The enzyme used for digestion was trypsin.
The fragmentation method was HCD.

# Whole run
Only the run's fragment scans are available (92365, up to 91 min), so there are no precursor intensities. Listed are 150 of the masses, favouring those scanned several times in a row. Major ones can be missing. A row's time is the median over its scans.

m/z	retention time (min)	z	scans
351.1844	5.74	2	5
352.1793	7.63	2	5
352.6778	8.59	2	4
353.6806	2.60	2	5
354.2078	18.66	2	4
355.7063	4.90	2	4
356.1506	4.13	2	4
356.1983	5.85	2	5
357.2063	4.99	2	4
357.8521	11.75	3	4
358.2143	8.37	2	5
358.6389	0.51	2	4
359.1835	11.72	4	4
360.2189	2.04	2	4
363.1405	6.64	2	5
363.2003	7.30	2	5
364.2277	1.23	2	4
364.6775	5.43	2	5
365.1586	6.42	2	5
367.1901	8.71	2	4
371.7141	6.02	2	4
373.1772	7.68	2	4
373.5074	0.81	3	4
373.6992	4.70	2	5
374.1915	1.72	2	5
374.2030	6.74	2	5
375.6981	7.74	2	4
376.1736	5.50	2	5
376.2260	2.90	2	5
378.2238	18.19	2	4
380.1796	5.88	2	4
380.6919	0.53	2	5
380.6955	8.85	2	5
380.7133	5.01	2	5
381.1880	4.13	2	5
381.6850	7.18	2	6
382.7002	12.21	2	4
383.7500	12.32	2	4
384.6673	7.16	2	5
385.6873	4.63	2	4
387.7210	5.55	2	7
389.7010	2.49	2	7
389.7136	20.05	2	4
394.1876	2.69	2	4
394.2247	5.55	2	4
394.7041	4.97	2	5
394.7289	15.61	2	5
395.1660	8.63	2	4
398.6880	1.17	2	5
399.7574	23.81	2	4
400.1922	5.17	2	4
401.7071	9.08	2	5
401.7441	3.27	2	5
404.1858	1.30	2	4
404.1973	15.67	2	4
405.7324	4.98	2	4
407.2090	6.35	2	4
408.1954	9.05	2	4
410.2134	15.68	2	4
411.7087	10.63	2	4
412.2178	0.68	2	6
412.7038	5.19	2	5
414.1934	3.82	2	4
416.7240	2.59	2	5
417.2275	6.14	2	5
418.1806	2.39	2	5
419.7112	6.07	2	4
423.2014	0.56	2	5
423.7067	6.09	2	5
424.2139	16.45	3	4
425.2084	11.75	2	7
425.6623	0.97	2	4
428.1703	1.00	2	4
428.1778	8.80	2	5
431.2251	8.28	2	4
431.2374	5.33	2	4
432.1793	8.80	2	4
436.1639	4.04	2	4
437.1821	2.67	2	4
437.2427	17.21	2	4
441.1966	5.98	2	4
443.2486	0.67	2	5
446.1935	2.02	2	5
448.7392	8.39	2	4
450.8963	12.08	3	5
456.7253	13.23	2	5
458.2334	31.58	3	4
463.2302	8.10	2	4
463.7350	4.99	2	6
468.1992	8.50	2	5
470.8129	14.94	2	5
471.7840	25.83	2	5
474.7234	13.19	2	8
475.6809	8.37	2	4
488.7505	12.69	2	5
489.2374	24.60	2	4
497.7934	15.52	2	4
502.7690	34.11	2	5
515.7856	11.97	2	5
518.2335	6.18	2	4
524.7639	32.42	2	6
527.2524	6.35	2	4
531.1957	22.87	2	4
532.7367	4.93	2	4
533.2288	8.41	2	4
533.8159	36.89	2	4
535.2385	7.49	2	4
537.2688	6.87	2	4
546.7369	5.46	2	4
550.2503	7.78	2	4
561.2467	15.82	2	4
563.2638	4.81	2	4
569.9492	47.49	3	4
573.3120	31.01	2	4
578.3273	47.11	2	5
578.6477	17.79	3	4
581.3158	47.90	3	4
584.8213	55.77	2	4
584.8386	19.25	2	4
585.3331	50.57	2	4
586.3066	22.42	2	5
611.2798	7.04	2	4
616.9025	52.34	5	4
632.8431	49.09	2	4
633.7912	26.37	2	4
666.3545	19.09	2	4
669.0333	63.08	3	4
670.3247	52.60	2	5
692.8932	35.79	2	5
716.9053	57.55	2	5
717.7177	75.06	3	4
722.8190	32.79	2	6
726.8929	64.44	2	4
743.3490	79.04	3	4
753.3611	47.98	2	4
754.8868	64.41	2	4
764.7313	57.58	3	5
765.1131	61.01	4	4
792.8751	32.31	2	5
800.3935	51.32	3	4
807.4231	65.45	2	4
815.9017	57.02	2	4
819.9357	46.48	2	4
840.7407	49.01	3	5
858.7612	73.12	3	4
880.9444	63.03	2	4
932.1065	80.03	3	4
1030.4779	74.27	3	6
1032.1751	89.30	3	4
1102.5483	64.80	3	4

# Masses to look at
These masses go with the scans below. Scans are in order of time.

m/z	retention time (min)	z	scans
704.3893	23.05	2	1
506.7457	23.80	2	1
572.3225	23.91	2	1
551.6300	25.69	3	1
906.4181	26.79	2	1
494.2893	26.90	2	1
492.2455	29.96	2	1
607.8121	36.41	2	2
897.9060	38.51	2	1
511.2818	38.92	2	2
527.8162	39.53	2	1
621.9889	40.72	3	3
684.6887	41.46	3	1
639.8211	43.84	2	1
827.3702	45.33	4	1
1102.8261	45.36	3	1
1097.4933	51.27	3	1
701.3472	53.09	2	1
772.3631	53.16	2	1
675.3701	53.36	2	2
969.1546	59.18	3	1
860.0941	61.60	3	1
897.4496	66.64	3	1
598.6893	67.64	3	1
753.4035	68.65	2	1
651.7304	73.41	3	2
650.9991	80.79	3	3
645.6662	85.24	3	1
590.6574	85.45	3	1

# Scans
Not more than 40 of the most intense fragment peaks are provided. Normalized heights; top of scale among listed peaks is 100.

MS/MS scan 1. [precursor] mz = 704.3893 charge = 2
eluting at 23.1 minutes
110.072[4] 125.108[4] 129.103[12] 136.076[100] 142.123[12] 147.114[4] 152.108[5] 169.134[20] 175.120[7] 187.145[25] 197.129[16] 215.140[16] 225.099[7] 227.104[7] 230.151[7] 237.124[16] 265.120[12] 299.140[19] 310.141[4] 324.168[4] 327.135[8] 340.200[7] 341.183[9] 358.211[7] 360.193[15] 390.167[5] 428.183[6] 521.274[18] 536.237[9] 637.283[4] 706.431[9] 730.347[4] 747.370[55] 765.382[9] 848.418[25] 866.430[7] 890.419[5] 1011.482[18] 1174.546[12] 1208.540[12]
Putative IDs:
1. SHVVNVGATPGLTR (0.90)
Marked peaks: y1 +R at 175.12, y7^2+ at 358.21, b2 +SH at 225.10, b3 +V at 324.17, b8-NH3 at 747.37, b9-NH3 at 848.42, imm. H at 110.07

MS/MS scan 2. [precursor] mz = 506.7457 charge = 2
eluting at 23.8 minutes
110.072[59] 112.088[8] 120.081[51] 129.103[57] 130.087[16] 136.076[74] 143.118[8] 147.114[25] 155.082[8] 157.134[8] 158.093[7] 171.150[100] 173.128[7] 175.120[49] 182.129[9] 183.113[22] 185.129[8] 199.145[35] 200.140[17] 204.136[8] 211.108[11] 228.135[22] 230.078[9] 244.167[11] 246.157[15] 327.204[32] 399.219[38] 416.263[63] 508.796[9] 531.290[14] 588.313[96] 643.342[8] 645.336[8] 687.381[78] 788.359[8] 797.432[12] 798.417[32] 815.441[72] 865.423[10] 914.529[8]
Putative IDs:
1. FGYNNEIR (0.98)
Marked peaks: y1 +R at 175.12, y4 +NEI at 531.29, y5 +N at 645.34, y7 +GY at 865.42, y1-NH3 at 158.09, imm. R-NH3 at 112.09, imm. F at 120.08, imm. Y at 136.08

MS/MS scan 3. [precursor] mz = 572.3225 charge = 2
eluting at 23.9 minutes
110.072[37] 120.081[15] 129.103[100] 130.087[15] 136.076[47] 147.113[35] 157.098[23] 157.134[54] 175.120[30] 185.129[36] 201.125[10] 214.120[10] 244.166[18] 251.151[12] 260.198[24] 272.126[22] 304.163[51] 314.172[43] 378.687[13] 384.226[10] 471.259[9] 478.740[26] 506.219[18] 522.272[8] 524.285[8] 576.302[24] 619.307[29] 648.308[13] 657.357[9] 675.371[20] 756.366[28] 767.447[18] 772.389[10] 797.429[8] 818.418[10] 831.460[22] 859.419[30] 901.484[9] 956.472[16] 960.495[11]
Putative IDs:
1. IAQGVVGSVADK (0.90)
Marked peaks: y1 +K at 147.11, y6 at 576.30, y7 +V at 675.37, y9 +GV at 831.46, b2 +IA at 185.13, y1-H2O at 129.10, y1-NH3 at 130.09, y7-H2O at 657.36, y10-H2O^2+ at 471.26, a2 at 157.13, int. QGVV at 384.23

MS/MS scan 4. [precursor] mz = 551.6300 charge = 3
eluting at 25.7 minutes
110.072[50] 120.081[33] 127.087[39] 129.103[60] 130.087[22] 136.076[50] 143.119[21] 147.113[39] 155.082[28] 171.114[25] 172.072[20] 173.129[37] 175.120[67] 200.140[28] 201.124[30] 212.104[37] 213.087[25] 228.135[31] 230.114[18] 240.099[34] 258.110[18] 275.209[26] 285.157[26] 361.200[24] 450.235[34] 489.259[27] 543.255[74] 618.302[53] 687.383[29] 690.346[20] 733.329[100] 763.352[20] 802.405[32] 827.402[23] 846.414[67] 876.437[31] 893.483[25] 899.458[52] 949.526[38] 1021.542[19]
Putative IDs:
1. IGNLSFQSYRPN(deam)KK (0.85)
Marked peaks: y1 +K at 147.11, y2 +K at 275.21, y7 at 893.48, y8 +Q at 1021.54, b2 +IG at 171.11, b3 +N at 285.16, y1-H2O at 129.10, y1-NH3 at 130.09, a2 at 143.12, imm. F at 120.08, imm. Y at 136.08

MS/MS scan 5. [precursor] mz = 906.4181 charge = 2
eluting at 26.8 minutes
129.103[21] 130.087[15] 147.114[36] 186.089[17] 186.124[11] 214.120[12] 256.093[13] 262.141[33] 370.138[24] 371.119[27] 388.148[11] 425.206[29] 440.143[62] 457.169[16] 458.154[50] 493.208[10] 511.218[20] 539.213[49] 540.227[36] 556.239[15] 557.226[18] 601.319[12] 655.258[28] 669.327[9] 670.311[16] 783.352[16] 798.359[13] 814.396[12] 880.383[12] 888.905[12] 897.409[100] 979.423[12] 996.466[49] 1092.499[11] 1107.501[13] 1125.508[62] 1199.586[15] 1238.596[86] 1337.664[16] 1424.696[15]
Putative IDs:
1. QGSDSVLEVNKDDYDK (0.99)
Marked peaks: y1 +K at 147.11, y2 +D at 262.14, y3 +Y at 425.21, y4 +D at 540.23, y5 +D at 655.26, y6 +K at 783.35, y7 +N at 897.41, y8 +V at 996.47, y9 +E at 1125.51, y10 +L at 1238.60, y11 +V at 1337.66, y11^2+ at 669.33, y12 +S at 1424.70, b2 +QG at 186.09, b4 +SD at 388.15, y1-H2O at 129.10, y1-NH3 at 130.09, y7-NH3 at 880.38, y9-H2O at 1107.50, b3-NH3 at 256.09, b4-H2O at 370.14, b4-NH3 at 371.12, b5-H2O at 457.17, b5-NH3 at 458.15, b6-H2O at 556.24, b6-NH3 at 557.23, b7-NH3 at 670.31, b8-H2O at 798.36, int. VN-CO at 186.12, int. VN at 214.12

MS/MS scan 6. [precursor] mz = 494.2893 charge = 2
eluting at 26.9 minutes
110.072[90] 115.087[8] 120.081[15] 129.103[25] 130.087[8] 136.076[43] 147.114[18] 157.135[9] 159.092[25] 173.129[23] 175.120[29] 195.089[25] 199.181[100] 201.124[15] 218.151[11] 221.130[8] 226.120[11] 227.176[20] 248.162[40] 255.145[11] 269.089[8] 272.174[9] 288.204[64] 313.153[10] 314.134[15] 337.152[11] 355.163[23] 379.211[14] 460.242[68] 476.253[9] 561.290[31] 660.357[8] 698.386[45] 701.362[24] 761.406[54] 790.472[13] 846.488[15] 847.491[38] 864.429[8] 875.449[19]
Putative IDs:
1. LITVTPDTK (0.99)
Marked peaks: y1 +K at 147.11, y2 +T at 248.16, y4 +PD at 460.24, y5 +T at 561.29, y6 +V at 660.36, y7 +T at 761.41, b2 +LI at 227.18, y1-H2O at 129.10, y1-NH3 at 130.09, a2 at 199.18, int. TPD at 314.13

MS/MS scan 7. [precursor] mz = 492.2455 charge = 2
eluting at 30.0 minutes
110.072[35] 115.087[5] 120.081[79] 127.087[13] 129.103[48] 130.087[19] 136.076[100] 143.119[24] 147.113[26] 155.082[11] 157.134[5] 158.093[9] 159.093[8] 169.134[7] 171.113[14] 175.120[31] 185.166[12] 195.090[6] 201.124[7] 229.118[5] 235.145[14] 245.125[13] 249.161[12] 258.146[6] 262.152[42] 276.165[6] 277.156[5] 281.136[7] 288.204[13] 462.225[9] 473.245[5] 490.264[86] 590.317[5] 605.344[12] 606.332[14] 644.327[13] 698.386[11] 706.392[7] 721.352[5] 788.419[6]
Putative IDs:
1. YVDPSAFGK (0.70)
Marked peaks: y1 +K at 147.11, y6 at 606.33, y7 +D at 721.35, y1-H2O at 129.10, y1-NH3 at 130.09, b2-H2O at 245.13, a2 at 235.15, imm. F at 120.08, imm. Y at 136.08

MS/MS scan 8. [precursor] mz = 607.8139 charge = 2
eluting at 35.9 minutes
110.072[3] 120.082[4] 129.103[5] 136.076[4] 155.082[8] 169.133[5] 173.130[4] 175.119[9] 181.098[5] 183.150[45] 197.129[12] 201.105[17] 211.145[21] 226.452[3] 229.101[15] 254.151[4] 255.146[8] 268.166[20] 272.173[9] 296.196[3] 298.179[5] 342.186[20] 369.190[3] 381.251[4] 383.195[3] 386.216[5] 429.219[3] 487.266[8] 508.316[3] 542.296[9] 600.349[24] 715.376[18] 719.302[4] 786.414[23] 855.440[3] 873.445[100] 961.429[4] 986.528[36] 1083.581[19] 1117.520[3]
Putative IDs:
1. MPISADLTNPR (0.99)
Marked peaks: y1 +R at 175.12, y2 +P at 272.17, y3 +N at 386.22, y4 +T at 487.27, y5 +L at 600.35, y6 +D at 715.38, y7 +A at 786.41, y8 +S at 873.45, y9 +I at 986.53, y10 +P at 1083.58, y10^2+ at 542.30, b2 +MP at 229.10, b3 +I at 342.19, b4 +S at 429.22, y2-NH3 at 255.15, y3-NH3 at 369.19, y8-H2O at 855.44, a2 at 201.11, int. PI-CO at 183.15, int. PI at 211.15, int. PIS at 298.18

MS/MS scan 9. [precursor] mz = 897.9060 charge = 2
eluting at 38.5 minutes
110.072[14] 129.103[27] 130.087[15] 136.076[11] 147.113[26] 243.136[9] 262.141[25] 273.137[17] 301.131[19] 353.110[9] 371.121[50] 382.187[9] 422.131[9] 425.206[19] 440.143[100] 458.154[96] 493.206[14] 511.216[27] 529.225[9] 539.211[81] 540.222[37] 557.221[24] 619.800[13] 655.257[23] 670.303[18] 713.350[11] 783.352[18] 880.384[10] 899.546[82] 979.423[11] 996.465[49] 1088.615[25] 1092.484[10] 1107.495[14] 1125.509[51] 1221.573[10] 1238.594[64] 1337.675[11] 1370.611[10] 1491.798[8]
Against scan 5, the neutral mass is about 17.02 Da lighter. The peaks in common include that scan's y1, y2, y3, y5, y6, y8, y9 and y10. Shifted by that mass: that scan's b4 to 371.12.
Putative IDs:
1. (pyro)-QGSDSVLEVNKDDYDK (0.99)
Marked peaks: y1 +K at 147.11, y2 +D at 262.14, y3 +Y at 425.21, y5 +DD at 655.26, y6 +K at 783.35, y8 +VN at 996.47, y9 +E at 1125.51, y10 +L at 1238.59, y10^2+ at 619.80, b4 at 371.12, b5 +S at 458.15, b6 +V at 557.22, b7 +L at 670.30, b13 at 1370.61, y1-H2O at 129.10, y1-NH3 at 130.09, y9-H2O at 1107.50, y10-NH3 at 1221.57, b4-H2O at 353.11, b5-H2O at 440.14, b6-H2O at 539.21, a6 at 529.23, int. LE at 243.14, imm. Y at 136.08

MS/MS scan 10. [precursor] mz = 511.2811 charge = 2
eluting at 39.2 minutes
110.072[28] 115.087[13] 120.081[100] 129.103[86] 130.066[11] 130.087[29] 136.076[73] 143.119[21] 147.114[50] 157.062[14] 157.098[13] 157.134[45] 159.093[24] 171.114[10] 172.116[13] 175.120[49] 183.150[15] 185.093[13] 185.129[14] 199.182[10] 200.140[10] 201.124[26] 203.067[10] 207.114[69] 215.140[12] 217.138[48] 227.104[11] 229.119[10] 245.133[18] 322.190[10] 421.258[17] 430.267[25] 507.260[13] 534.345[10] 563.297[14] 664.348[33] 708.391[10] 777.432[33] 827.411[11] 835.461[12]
Putative IDs:
1. MLITTVGMR (0.99)
Marked peaks: y1 +R at 175.12, y5 at 563.30, y6 +T at 664.35, y7 +I at 777.43, b2 +ML at 245.13, a2 at 217.14

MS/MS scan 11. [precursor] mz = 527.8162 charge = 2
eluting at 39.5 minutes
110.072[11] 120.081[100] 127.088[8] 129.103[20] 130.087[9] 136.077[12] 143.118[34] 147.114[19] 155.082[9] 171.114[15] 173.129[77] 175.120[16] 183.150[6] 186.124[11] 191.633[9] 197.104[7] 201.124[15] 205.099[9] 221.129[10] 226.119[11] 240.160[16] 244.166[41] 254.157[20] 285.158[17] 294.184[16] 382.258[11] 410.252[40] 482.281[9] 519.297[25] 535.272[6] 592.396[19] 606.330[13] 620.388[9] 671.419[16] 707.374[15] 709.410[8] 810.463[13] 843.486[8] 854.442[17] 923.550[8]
Putative IDs:
1. GLNVSVAGIPK (0.85)
Marked peaks: y1 +K at 147.11, y2 +P at 244.17, y7 at 671.42, b2 +GL at 171.11, b3 +N at 285.16, y1-H2O at 129.10, y1-NH3 at 130.09, a2 at 143.12, precursor-NH3^2+ at 519.30

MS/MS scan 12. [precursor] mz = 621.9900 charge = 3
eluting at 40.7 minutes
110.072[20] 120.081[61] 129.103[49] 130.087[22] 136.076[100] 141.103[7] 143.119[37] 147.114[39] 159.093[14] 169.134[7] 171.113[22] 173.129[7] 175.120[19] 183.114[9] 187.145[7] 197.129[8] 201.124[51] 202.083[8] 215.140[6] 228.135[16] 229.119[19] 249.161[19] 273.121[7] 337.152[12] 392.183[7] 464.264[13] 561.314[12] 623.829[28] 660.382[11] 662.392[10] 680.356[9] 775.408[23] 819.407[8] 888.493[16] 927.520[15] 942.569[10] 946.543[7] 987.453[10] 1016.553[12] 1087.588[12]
Putative IDs:
1. DLYINSAAQIDVSGNRK (0.99)
Marked peaks: y1 +K at 147.11, y5 at 561.31, y6 +V at 660.38, y7 +D at 775.41, y8 +I at 888.49, y9 +Q at 1016.55, y10 +A at 1087.59, y13^2+ +NSA at 680.36, b2 +DL at 229.12, b3 +Y at 392.18, y1-H2O at 129.10, y1-NH3 at 130.09, a2 at 201.12, int. NS at 202.08, int. IN at 228.14, int. NSA at 273.12, imm. Y at 136.08

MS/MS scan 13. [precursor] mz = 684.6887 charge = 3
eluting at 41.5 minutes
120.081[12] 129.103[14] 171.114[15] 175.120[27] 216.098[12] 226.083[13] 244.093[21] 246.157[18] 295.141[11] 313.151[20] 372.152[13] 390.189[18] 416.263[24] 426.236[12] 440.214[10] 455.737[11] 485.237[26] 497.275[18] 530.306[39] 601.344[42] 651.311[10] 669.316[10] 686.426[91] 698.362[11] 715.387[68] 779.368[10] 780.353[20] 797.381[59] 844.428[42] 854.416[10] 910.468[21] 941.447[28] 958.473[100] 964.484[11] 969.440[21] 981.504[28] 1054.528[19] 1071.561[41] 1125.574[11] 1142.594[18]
Putative IDs:
1. IGANEPSQLAINENANGLAR (0.99)
Marked peaks: y1 +R at 175.12, y2 +A at 246.16, y4 +GL at 416.26, y5 +N at 530.31, y6 +A at 601.34, y7 +N at 715.39, y8 +E at 844.43, y9 +N at 958.47, y10 +I at 1071.56, y11 +A at 1142.59, b2 +IG at 171.11, b5 +ANE at 485.24, b7 +PS at 669.32, b8 +Q at 797.38, b9 +L at 910.47, b10 +A at 981.50, y7-NH3 at 698.36, y9-NH3 at 941.45, y10-NH3 at 1054.53, y11-NH3 at 1125.57, b7-H2O at 651.31, b8-H2O at 779.37, b8-NH3 at 780.35, b10-NH3 at 964.48, int. SQ at 216.10, int. NE-H2O at 226.08, int. NE at 244.09, int. PSQ-H2O at 295.14, int. PSQ at 313.15, int. GANE at 372.15, int. PSQL at 426.24, int. PSQLA at 497.28

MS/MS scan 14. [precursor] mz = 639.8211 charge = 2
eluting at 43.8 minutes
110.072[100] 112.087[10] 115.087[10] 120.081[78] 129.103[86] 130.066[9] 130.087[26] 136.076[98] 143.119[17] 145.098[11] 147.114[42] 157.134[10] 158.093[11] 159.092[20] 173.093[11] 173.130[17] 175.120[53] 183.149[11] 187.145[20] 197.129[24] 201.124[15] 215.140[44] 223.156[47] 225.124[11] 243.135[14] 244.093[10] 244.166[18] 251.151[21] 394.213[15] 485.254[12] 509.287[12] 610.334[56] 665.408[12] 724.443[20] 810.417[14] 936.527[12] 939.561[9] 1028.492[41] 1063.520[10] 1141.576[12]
Putative IDs:
1. HISMPIDFYR (0.99)
Marked peaks: y1 +R at 175.12, y3 +FY at 485.25, y6 +PID at 810.42, y8 +SM at 1028.49, y9 +I at 1141.58, b2 +HI at 251.15, y1-NH3 at 158.09, a2 at 223.16, int. IS-CO at 173.13, int. IS at 201.12, imm. H at 110.07, imm. R-NH3 at 112.09, imm. F at 120.08, imm. Y at 136.08

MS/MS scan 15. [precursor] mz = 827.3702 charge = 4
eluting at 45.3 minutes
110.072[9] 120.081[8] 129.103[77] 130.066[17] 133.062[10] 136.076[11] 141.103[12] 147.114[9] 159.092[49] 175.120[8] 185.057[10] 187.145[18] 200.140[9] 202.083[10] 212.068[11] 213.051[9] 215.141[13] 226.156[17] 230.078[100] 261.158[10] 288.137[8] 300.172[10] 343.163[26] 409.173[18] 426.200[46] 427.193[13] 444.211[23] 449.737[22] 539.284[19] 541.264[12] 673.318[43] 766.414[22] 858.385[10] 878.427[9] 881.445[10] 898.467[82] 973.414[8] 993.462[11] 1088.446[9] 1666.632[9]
Putative IDs:
1. DNLTLWTSDM(ox)QDDGADEIKEDPKPDEAKN (0.90)
Marked peaks: y1 +N at 133.06, y2 +K at 261.16, y6 at 673.32, y8 +PK at 898.47, y8^2+ at 449.74, y16^2+ at 878.43, y18^2+ +DD at 993.46, b2 +DN at 230.08, b3 +L at 343.16, b4 +T at 444.21, y8-NH3 at 881.45, b2-H2O at 212.07, b2-NH3 at 213.05, b4-H2O at 426.20, b5-H2O at 539.28, a2 at 202.08, int. LT-CO at 187.15, int. AK at 200.14, int. LT at 215.14, int. PK at 226.16, int. WT at 288.14, int. LW at 300.17, int. PDEAK at 541.26, imm. W at 159.09

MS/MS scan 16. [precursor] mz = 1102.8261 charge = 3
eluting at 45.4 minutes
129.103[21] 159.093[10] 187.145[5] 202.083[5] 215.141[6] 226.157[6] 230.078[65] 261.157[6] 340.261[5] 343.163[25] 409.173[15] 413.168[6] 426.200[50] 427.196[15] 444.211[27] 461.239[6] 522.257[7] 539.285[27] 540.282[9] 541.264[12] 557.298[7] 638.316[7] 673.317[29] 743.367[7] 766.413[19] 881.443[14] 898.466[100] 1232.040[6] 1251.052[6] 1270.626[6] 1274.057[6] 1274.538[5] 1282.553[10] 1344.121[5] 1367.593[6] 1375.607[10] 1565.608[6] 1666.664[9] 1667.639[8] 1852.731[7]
The same neutral mass as scan 15, at another charge and at about the same time. Shared peaks include scan 15's b2, b3, b4, y2, y6 and y8.
Putative IDs:
1. DNLTLWTSDM(ox)QDDGADEIKEDPKPDEAKN (0.90)
Marked peaks: y2 +KN at 261.16, y4 +EA at 461.24, y6 +PD at 673.32, y8 +PK at 898.47, y11 +KED at 1270.63, y22^2+ at 1232.04, y23^2+ +T at 1282.55, y24^2+ +W at 1375.61, b2 +DN at 230.08, b3 +L at 343.16, b4 +T at 444.21, b5 +L at 557.30, b6 +W at 743.37, y8-NH3 at 881.44, y23-NH3^2+ at 1274.06, b4-H2O at 426.20, b5-H2O at 539.29, a2 at 202.08, int. LT-CO at 187.15, int. LT at 215.14, int. PK at 226.16, int. PDEA at 413.17, int. PDEAK at 541.26, int. PKPDEA at 638.32, imm. W at 159.09

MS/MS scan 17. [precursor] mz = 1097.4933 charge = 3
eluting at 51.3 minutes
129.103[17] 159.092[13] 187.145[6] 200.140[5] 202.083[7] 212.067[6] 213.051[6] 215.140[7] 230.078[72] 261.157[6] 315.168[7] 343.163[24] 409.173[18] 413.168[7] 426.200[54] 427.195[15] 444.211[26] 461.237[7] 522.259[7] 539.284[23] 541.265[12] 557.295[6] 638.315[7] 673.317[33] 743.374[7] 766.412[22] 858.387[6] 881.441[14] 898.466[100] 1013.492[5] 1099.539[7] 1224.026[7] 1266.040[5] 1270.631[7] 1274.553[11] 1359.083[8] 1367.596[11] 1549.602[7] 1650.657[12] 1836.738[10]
Compared with scan 15, this peptide measures about 15.99 Da lighter. The peaks in common include scan 15's b2, b3, b4, y2, y6 and y8.
Putative IDs:
1. DNLTLWTSDMQDDGADEIKEDPKPDEAKN (0.90)
Marked peaks: y2 +KN at 261.16, y4 +EA at 461.24, y6 +PD at 673.32, y8 +PK at 898.47, y9 +D at 1013.49, y11 +KE at 1270.63, y22^2+ at 1224.03, y23^2+ +T at 1274.55, y24^2+ +W at 1367.60, b2 +DN at 230.08, b3 +L at 343.16, b4 +T at 444.21, b5 +L at 557.30, b6 +W at 743.37, y8-NH3 at 881.44, y23-NH3^2+ at 1266.04, y24-NH3^2+ at 1359.08, b2-H2O at 212.07, b2-NH3 at 213.05, b4-H2O at 426.20, b5-H2O at 539.28, a2 at 202.08, a3 at 315.17, int. LT-CO at 187.15, int. AK at 200.14, int. LT at 215.14, int. PDEA at 413.17, int. PDEAK at 541.27, int. PKPDEA at 638.32, imm. W at 159.09

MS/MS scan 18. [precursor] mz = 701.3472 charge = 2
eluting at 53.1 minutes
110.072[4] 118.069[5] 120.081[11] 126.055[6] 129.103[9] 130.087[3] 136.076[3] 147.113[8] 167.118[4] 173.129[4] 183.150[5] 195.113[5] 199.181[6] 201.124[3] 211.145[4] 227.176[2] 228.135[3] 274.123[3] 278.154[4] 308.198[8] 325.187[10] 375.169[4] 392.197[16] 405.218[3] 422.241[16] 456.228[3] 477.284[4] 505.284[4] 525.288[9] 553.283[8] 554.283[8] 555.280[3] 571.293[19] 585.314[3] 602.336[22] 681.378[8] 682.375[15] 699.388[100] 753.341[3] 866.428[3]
Putative IDs:
1. FSTSLLFDDTQK (0.70)
Marked peaks: y1 +K at 147.11, y6 at 753.34, y7 +L at 866.43, y1-H2O at 129.10, y1-NH3 at 130.09, imm. F at 120.08

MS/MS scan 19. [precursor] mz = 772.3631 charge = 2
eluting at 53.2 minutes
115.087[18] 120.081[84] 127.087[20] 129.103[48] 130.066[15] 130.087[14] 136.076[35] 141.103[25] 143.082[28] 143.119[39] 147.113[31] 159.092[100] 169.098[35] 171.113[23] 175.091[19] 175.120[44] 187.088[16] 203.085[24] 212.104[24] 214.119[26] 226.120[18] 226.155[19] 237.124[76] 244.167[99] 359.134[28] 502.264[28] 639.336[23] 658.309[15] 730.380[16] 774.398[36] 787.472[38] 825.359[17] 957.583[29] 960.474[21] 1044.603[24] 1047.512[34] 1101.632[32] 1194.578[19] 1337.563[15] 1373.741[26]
Putative IDs:
1. AMFFSTELDNNVR (0.99)
Marked peaks: y1 +R at 175.12, y6 at 730.38, y8 +TE at 960.47, y9 +S at 1047.51, y10 +F at 1194.58, b2 +AM at 203.09, a2 at 175.09, imm. F at 120.08

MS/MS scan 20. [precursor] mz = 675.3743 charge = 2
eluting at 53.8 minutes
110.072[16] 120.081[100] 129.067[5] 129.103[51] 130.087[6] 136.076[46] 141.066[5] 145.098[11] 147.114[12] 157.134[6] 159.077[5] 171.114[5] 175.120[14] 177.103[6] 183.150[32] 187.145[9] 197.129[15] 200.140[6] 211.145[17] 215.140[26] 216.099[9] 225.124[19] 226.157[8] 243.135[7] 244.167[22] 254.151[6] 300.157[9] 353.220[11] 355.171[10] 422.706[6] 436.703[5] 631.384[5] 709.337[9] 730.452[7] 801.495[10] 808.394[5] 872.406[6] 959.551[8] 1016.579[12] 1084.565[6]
Putative IDs:
1. LGYGSAAVELLTR (0.99)
Marked peaks: y1 +R at 175.12, y5 at 631.38, y6 +V at 730.45, y7 +A at 801.50, y9 +SA at 959.55, y10 +G at 1016.58, b2 +LG at 171.11, imm. Y at 136.08

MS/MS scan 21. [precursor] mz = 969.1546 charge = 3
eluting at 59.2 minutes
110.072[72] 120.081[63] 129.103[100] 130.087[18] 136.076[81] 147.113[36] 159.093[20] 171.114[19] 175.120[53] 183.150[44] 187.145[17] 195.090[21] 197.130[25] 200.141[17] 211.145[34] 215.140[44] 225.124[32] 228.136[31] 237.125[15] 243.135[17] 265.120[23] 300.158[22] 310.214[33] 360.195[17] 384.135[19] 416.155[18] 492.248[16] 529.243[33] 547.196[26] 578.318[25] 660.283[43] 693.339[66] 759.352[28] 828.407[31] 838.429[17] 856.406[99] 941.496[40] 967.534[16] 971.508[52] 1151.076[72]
Putative IDs:
1. YTINLPTDVSEIRPGQDVTITTDNDK (0.60)
Marked peaks: y1 +K at 147.11, y21^2+ at 1151.08, b2 +YT at 265.12, b4 +IN at 492.25, y1-H2O at 129.10, y1-NH3 at 130.09, y13-H2O^2+ at 693.34, y15-NH3^2+ at 828.41, b3-H2O at 360.20, a2 at 237.13, imm. Y at 136.08

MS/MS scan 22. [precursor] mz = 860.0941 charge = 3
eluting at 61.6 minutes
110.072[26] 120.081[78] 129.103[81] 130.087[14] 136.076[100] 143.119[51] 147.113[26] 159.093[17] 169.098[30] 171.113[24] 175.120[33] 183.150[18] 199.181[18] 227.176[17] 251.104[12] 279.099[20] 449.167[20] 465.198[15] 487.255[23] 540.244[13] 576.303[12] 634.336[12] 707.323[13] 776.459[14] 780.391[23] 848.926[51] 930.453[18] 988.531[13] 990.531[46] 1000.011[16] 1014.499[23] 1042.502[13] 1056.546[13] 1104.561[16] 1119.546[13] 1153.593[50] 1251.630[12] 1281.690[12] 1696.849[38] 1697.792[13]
Putative IDs:
1. YDSTLGIFDADVKPVGDNAISVD(-h2o)GK (0.20)
2. YDSTLGIFDADVKPVGDNAIS(-h2o)VDGK (0.20)
Marked peaks, taking the likeliest candidate: y1 +K at 147.11, y5 at 487.26, y11 at 1056.55, y12 +P at 1153.59, y13 +K at 1281.69, y20^2+ at 1000.01, b2 +YD at 279.10, y1-H2O at 129.10, y1-NH3 at 130.09, b4-H2O at 449.17, a2 at 251.10, imm. F at 120.08, imm. Y at 136.08

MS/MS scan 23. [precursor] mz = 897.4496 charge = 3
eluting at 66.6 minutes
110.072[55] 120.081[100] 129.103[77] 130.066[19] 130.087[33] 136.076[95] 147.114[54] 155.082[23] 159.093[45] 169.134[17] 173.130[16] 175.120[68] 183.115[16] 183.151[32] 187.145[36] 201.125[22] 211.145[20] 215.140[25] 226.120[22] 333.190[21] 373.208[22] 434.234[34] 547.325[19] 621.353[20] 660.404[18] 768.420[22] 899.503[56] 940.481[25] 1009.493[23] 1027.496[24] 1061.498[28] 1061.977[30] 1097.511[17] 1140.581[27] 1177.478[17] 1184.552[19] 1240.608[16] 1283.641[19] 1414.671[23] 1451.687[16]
Putative IDs:
1. RAFFVFGDSLVDNGNNNYLLTSAR (0.70)
2. RAFFVFGDSLVDNGNNNYLITSAR (0.20)
Marked peaks, taking the likeliest candidate: y1 +R at 175.12, y3 +SA at 333.19, y4 +T at 434.23, y5 +L at 547.33, y6 +L at 660.40, y13 at 1451.69, b5 at 621.35, b6 +F at 768.42, b8 +GD at 940.48, b9 +S at 1027.50, b10 +L at 1140.58, b9-H2O at 1009.49, int. SL-CO at 173.13, int. SL-H2O at 183.12, int. LT-CO at 187.15, int. SL at 201.13, int. LT at 215.14, int. LTSA at 373.21, imm. F at 120.08, imm. Y at 136.08

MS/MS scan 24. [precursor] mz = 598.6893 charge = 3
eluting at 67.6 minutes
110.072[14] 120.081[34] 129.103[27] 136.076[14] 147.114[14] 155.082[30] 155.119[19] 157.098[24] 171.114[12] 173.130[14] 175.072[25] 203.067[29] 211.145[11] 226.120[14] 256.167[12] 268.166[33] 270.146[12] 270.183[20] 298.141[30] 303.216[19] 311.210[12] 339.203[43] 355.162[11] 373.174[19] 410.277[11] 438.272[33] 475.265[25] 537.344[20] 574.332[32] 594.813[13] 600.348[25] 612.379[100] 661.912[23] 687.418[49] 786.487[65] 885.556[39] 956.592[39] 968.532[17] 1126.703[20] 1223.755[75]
Putative IDs:
1. DSIGVVPGLAVVLVGDRK (0.99)
Marked peaks: y1 +K at 147.11, y2 +R at 303.22, y4 +GD at 475.27, y5 +V at 574.33, y6 +L at 687.42, y7 +V at 786.49, y8 +V at 885.56, y9 +A at 956.59, y11 +GL at 1126.70, y12 +P at 1223.76, y12^2+ at 612.38, y13^2+ +V at 661.91, b2 +DS at 203.07, b4 +IG at 373.17, y1-H2O at 129.10, b3-H2O at 298.14, b4-H2O at 355.16, a2 at 175.07, int. PG at 155.08, int. GV at 157.10, int. IG at 171.11, int. GVV at 256.17, int. PGL at 268.17, int. IGV at 270.18, int. PGLA at 339.20, int. PGLAV at 438.27, int. PGLAVV at 537.34

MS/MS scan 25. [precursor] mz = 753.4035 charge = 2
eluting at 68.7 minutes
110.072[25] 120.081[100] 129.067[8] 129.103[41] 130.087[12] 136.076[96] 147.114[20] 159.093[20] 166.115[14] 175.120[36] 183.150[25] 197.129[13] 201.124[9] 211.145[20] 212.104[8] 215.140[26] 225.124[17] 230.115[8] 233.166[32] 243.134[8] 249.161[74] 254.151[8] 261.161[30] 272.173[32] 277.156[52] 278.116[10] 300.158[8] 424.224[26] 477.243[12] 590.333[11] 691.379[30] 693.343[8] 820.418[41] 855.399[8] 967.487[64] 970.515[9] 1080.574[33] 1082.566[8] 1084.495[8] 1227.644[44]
Putative IDs:
1. YIFLFETITNSR via the M+2 peak (0.90)
Marked peaks: y1 +R at 175.12, y4 +TNS at 477.24, y5 +I at 590.33, y6 +T at 691.38, y7 +E at 820.42, y8 +F at 967.49, y9 +L at 1080.57, y10 +F at 1227.64, b2 +YI at 277.16, b3 +F at 424.22, a2 at 249.16, int. TI-H2O at 197.13, int. TI at 215.14, int. IF-CO at 233.17, int. IF at 261.16, imm. F at 120.08, imm. Y at 136.08

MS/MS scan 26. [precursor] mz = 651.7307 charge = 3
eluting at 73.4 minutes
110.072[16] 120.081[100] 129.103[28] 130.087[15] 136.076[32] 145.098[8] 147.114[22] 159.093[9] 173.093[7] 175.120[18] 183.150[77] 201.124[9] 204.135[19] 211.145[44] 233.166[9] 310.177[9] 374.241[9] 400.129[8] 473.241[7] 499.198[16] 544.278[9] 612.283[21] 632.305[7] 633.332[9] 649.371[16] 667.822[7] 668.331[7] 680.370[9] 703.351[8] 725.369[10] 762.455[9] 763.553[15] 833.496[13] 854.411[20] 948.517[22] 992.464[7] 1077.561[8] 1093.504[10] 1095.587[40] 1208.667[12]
Putative IDs:
1. KPVILVILSGGPVDISFAK (0.60)
Marked peaks: y1 +K at 147.11, y6 at 680.37, y11 at 1077.56, b7 at 763.55, y1-H2O at 129.10, y1-NH3 at 130.09, y2-NH3 at 201.12, b4-NH3^2+ at 211.15, imm. F at 120.08
Likely also present: DHM(ox)VLLEFVTAAGITHGMDELYK, charge 4, m/z 652.32; its peaks: y2 at 310.18, b3 at 400.13, b4 at 499.20, b5 at 612.28, b6 at 725.37, b7 at 854.41, y9 at 1093.50

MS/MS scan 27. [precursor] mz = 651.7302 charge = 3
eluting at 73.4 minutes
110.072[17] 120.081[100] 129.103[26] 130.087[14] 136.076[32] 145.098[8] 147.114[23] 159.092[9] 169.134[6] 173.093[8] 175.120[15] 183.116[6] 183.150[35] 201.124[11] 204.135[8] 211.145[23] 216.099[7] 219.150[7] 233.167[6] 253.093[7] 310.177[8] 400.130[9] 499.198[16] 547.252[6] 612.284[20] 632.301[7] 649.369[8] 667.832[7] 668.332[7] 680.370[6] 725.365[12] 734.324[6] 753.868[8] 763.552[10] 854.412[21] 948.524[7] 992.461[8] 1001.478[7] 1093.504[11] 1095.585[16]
Putative IDs:
1. KPVILVILSGGPVDISFAK (0.60)
Marked peaks: y1 +K at 147.11, y3^2+ +FA at 183.12, y6 +DIS at 680.37, b7 at 763.55, y1-H2O at 129.10, y1-NH3 at 130.09, y2-NH3 at 201.12, b4-NH3^2+ at 211.15, imm. F at 120.08
Likely also present: DHM(ox)VLLEFVTAAGITHGMDELYK, charge 4, m/z 652.32; its peaks: b2 at 253.09, y2 at 310.18, b3 at 400.13, b4 at 499.20, b5 at 612.28, b6 at 725.37, b7 at 854.41, b8 at 1001.48, y9 at 1093.50

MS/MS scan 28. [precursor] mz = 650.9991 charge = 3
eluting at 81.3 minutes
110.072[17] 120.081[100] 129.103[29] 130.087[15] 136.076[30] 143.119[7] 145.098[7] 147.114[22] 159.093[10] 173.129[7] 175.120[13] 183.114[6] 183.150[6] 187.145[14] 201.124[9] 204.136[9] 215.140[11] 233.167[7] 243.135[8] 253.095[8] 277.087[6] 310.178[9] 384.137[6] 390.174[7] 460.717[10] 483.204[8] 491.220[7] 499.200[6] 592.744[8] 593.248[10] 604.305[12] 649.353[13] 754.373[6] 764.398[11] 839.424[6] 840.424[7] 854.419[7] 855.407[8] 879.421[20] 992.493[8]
Putative IDs:
1. TLM(ox)ELLNQLDGFDQLGK (0.99)
Marked peaks: y1 +K at 147.11, y2 +G at 204.14, y7 at 764.40, y8 +D at 879.42, b2 +TL at 215.14, b4 +M(ox)E at 491.22, b5 +L at 604.31, y1-H2O at 129.10, y1-NH3 at 130.09, a2 at 187.15, int. EL at 243.14, int. M(ox)E at 277.09, int. LM(ox)E at 390.17, imm. F at 120.08

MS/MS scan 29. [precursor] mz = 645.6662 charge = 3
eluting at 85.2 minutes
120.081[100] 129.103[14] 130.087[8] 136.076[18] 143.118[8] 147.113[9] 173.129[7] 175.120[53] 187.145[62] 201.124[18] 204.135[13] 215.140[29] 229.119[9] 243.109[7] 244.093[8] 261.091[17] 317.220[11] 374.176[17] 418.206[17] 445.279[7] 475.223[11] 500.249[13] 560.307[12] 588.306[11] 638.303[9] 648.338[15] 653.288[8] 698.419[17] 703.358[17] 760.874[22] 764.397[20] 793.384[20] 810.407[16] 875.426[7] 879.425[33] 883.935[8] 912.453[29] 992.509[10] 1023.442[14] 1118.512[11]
Relative to scan 28, the neutral mass is about 16.00 Da lighter. Shared peaks include that scan's b2, y1, y2, y7 and y8. Shifted by that mass: that scan's b4 to 475.22, b5 to 588.31.
Putative IDs:
1. TLMELLNQLDGFDQLGK (0.99)
Marked peaks: y1 +K at 147.11, y2 +G at 204.14, y3 +L at 317.22, y4 +Q at 445.28, y5 +D at 560.31, y7 +GF at 764.40, y8 +D at 879.43, y9 +L at 992.51, b2 +TL at 215.14, b4 +ME at 475.22, b5 +L at 588.31, y1-H2O at 129.10, y1-NH3 at 130.09, a2 at 187.15, int. LD-CO at 201.12, int. LD at 229.12, int. NQ at 243.11, int. DQ at 244.09, int. ME at 261.09, int. LME at 374.18, imm. F at 120.08

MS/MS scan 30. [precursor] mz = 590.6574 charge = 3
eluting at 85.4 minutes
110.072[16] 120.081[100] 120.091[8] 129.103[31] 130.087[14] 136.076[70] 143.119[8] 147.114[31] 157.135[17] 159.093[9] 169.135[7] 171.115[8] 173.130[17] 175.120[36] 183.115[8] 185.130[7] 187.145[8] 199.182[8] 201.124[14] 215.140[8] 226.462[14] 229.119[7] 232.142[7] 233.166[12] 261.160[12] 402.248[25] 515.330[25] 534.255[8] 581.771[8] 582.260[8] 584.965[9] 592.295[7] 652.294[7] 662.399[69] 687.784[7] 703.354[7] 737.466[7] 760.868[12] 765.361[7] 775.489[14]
Putative IDs:
1. LASDFLANYIFLAVGR (0.99)
Marked peaks: y1 +R at 175.12, y2 +G at 232.14, y4 +AV at 402.25, y5 +L at 515.33, y6 +F at 662.40, y7 +I at 775.49, b2 +LA at 185.13, b5 +SDF at 534.26, a2 at 157.14, int. AV-CO at 143.12, int. AV at 171.12, int. FL-CO at 233.17, int. FL at 261.16, imm. F at 120.08, imm. Y at 136.08

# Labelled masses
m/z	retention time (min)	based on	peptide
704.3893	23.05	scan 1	SHVVNVGATPGLTR
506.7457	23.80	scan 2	FGYNNEIR
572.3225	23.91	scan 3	IAQGVVGSVADK
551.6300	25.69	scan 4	IGNLSFQSYRPN(deam)KK
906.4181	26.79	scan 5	QGSDSVLEVNKDDYDK
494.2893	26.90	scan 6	LITVTPDTK
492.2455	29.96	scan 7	YVDPSAFGK (uncertain)
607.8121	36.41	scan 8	MPISADLTNPR
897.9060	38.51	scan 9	(pyro)-QGSDSVLEVNKDDYDK
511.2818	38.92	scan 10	MLITTVGMR
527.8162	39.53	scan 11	GLNVSVAGIPK
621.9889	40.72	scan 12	DLYINSAAQIDVSGNRK
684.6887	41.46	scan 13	IGANEPSQLAINENANGLAR
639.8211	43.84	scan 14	HISMPIDFYR
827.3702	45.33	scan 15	DNLTLWTSDM(ox)QDDGADEIKEDPKPDEAKN
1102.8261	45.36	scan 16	DNLTLWTSDM(ox)QDDGADEIKEDPKPDEAKN
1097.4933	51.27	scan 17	DNLTLWTSDMQDDGADEIKEDPKPDEAKN
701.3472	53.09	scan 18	FSTSLLFDDTQK (uncertain)
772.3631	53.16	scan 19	AMFFSTELDNNVR
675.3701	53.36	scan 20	LGYGSAAVELLTR
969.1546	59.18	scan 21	YTINLPTDVSEIRPGQDVTITTDNDK (uncertain)
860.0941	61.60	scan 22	YDSTLGIFDADVKPVGDNAISVD(-h2o)GK (only a guess)
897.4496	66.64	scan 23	RAFFVFGDSLVDNGNNNYLLTSAR (I or L uncertain)
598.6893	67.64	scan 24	DSIGVVPGLAVVLVGDRK
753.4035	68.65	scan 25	YIFLFETITNSR via the M+2 peak
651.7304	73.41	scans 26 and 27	KPVILVILSGGPVDISFAK (uncertain)
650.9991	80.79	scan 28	TLM(ox)ELLNQLDGFDQLGK
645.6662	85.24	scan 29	TLMELLNQLDGFDQLGK
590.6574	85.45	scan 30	LASDFLANYIFLAVGR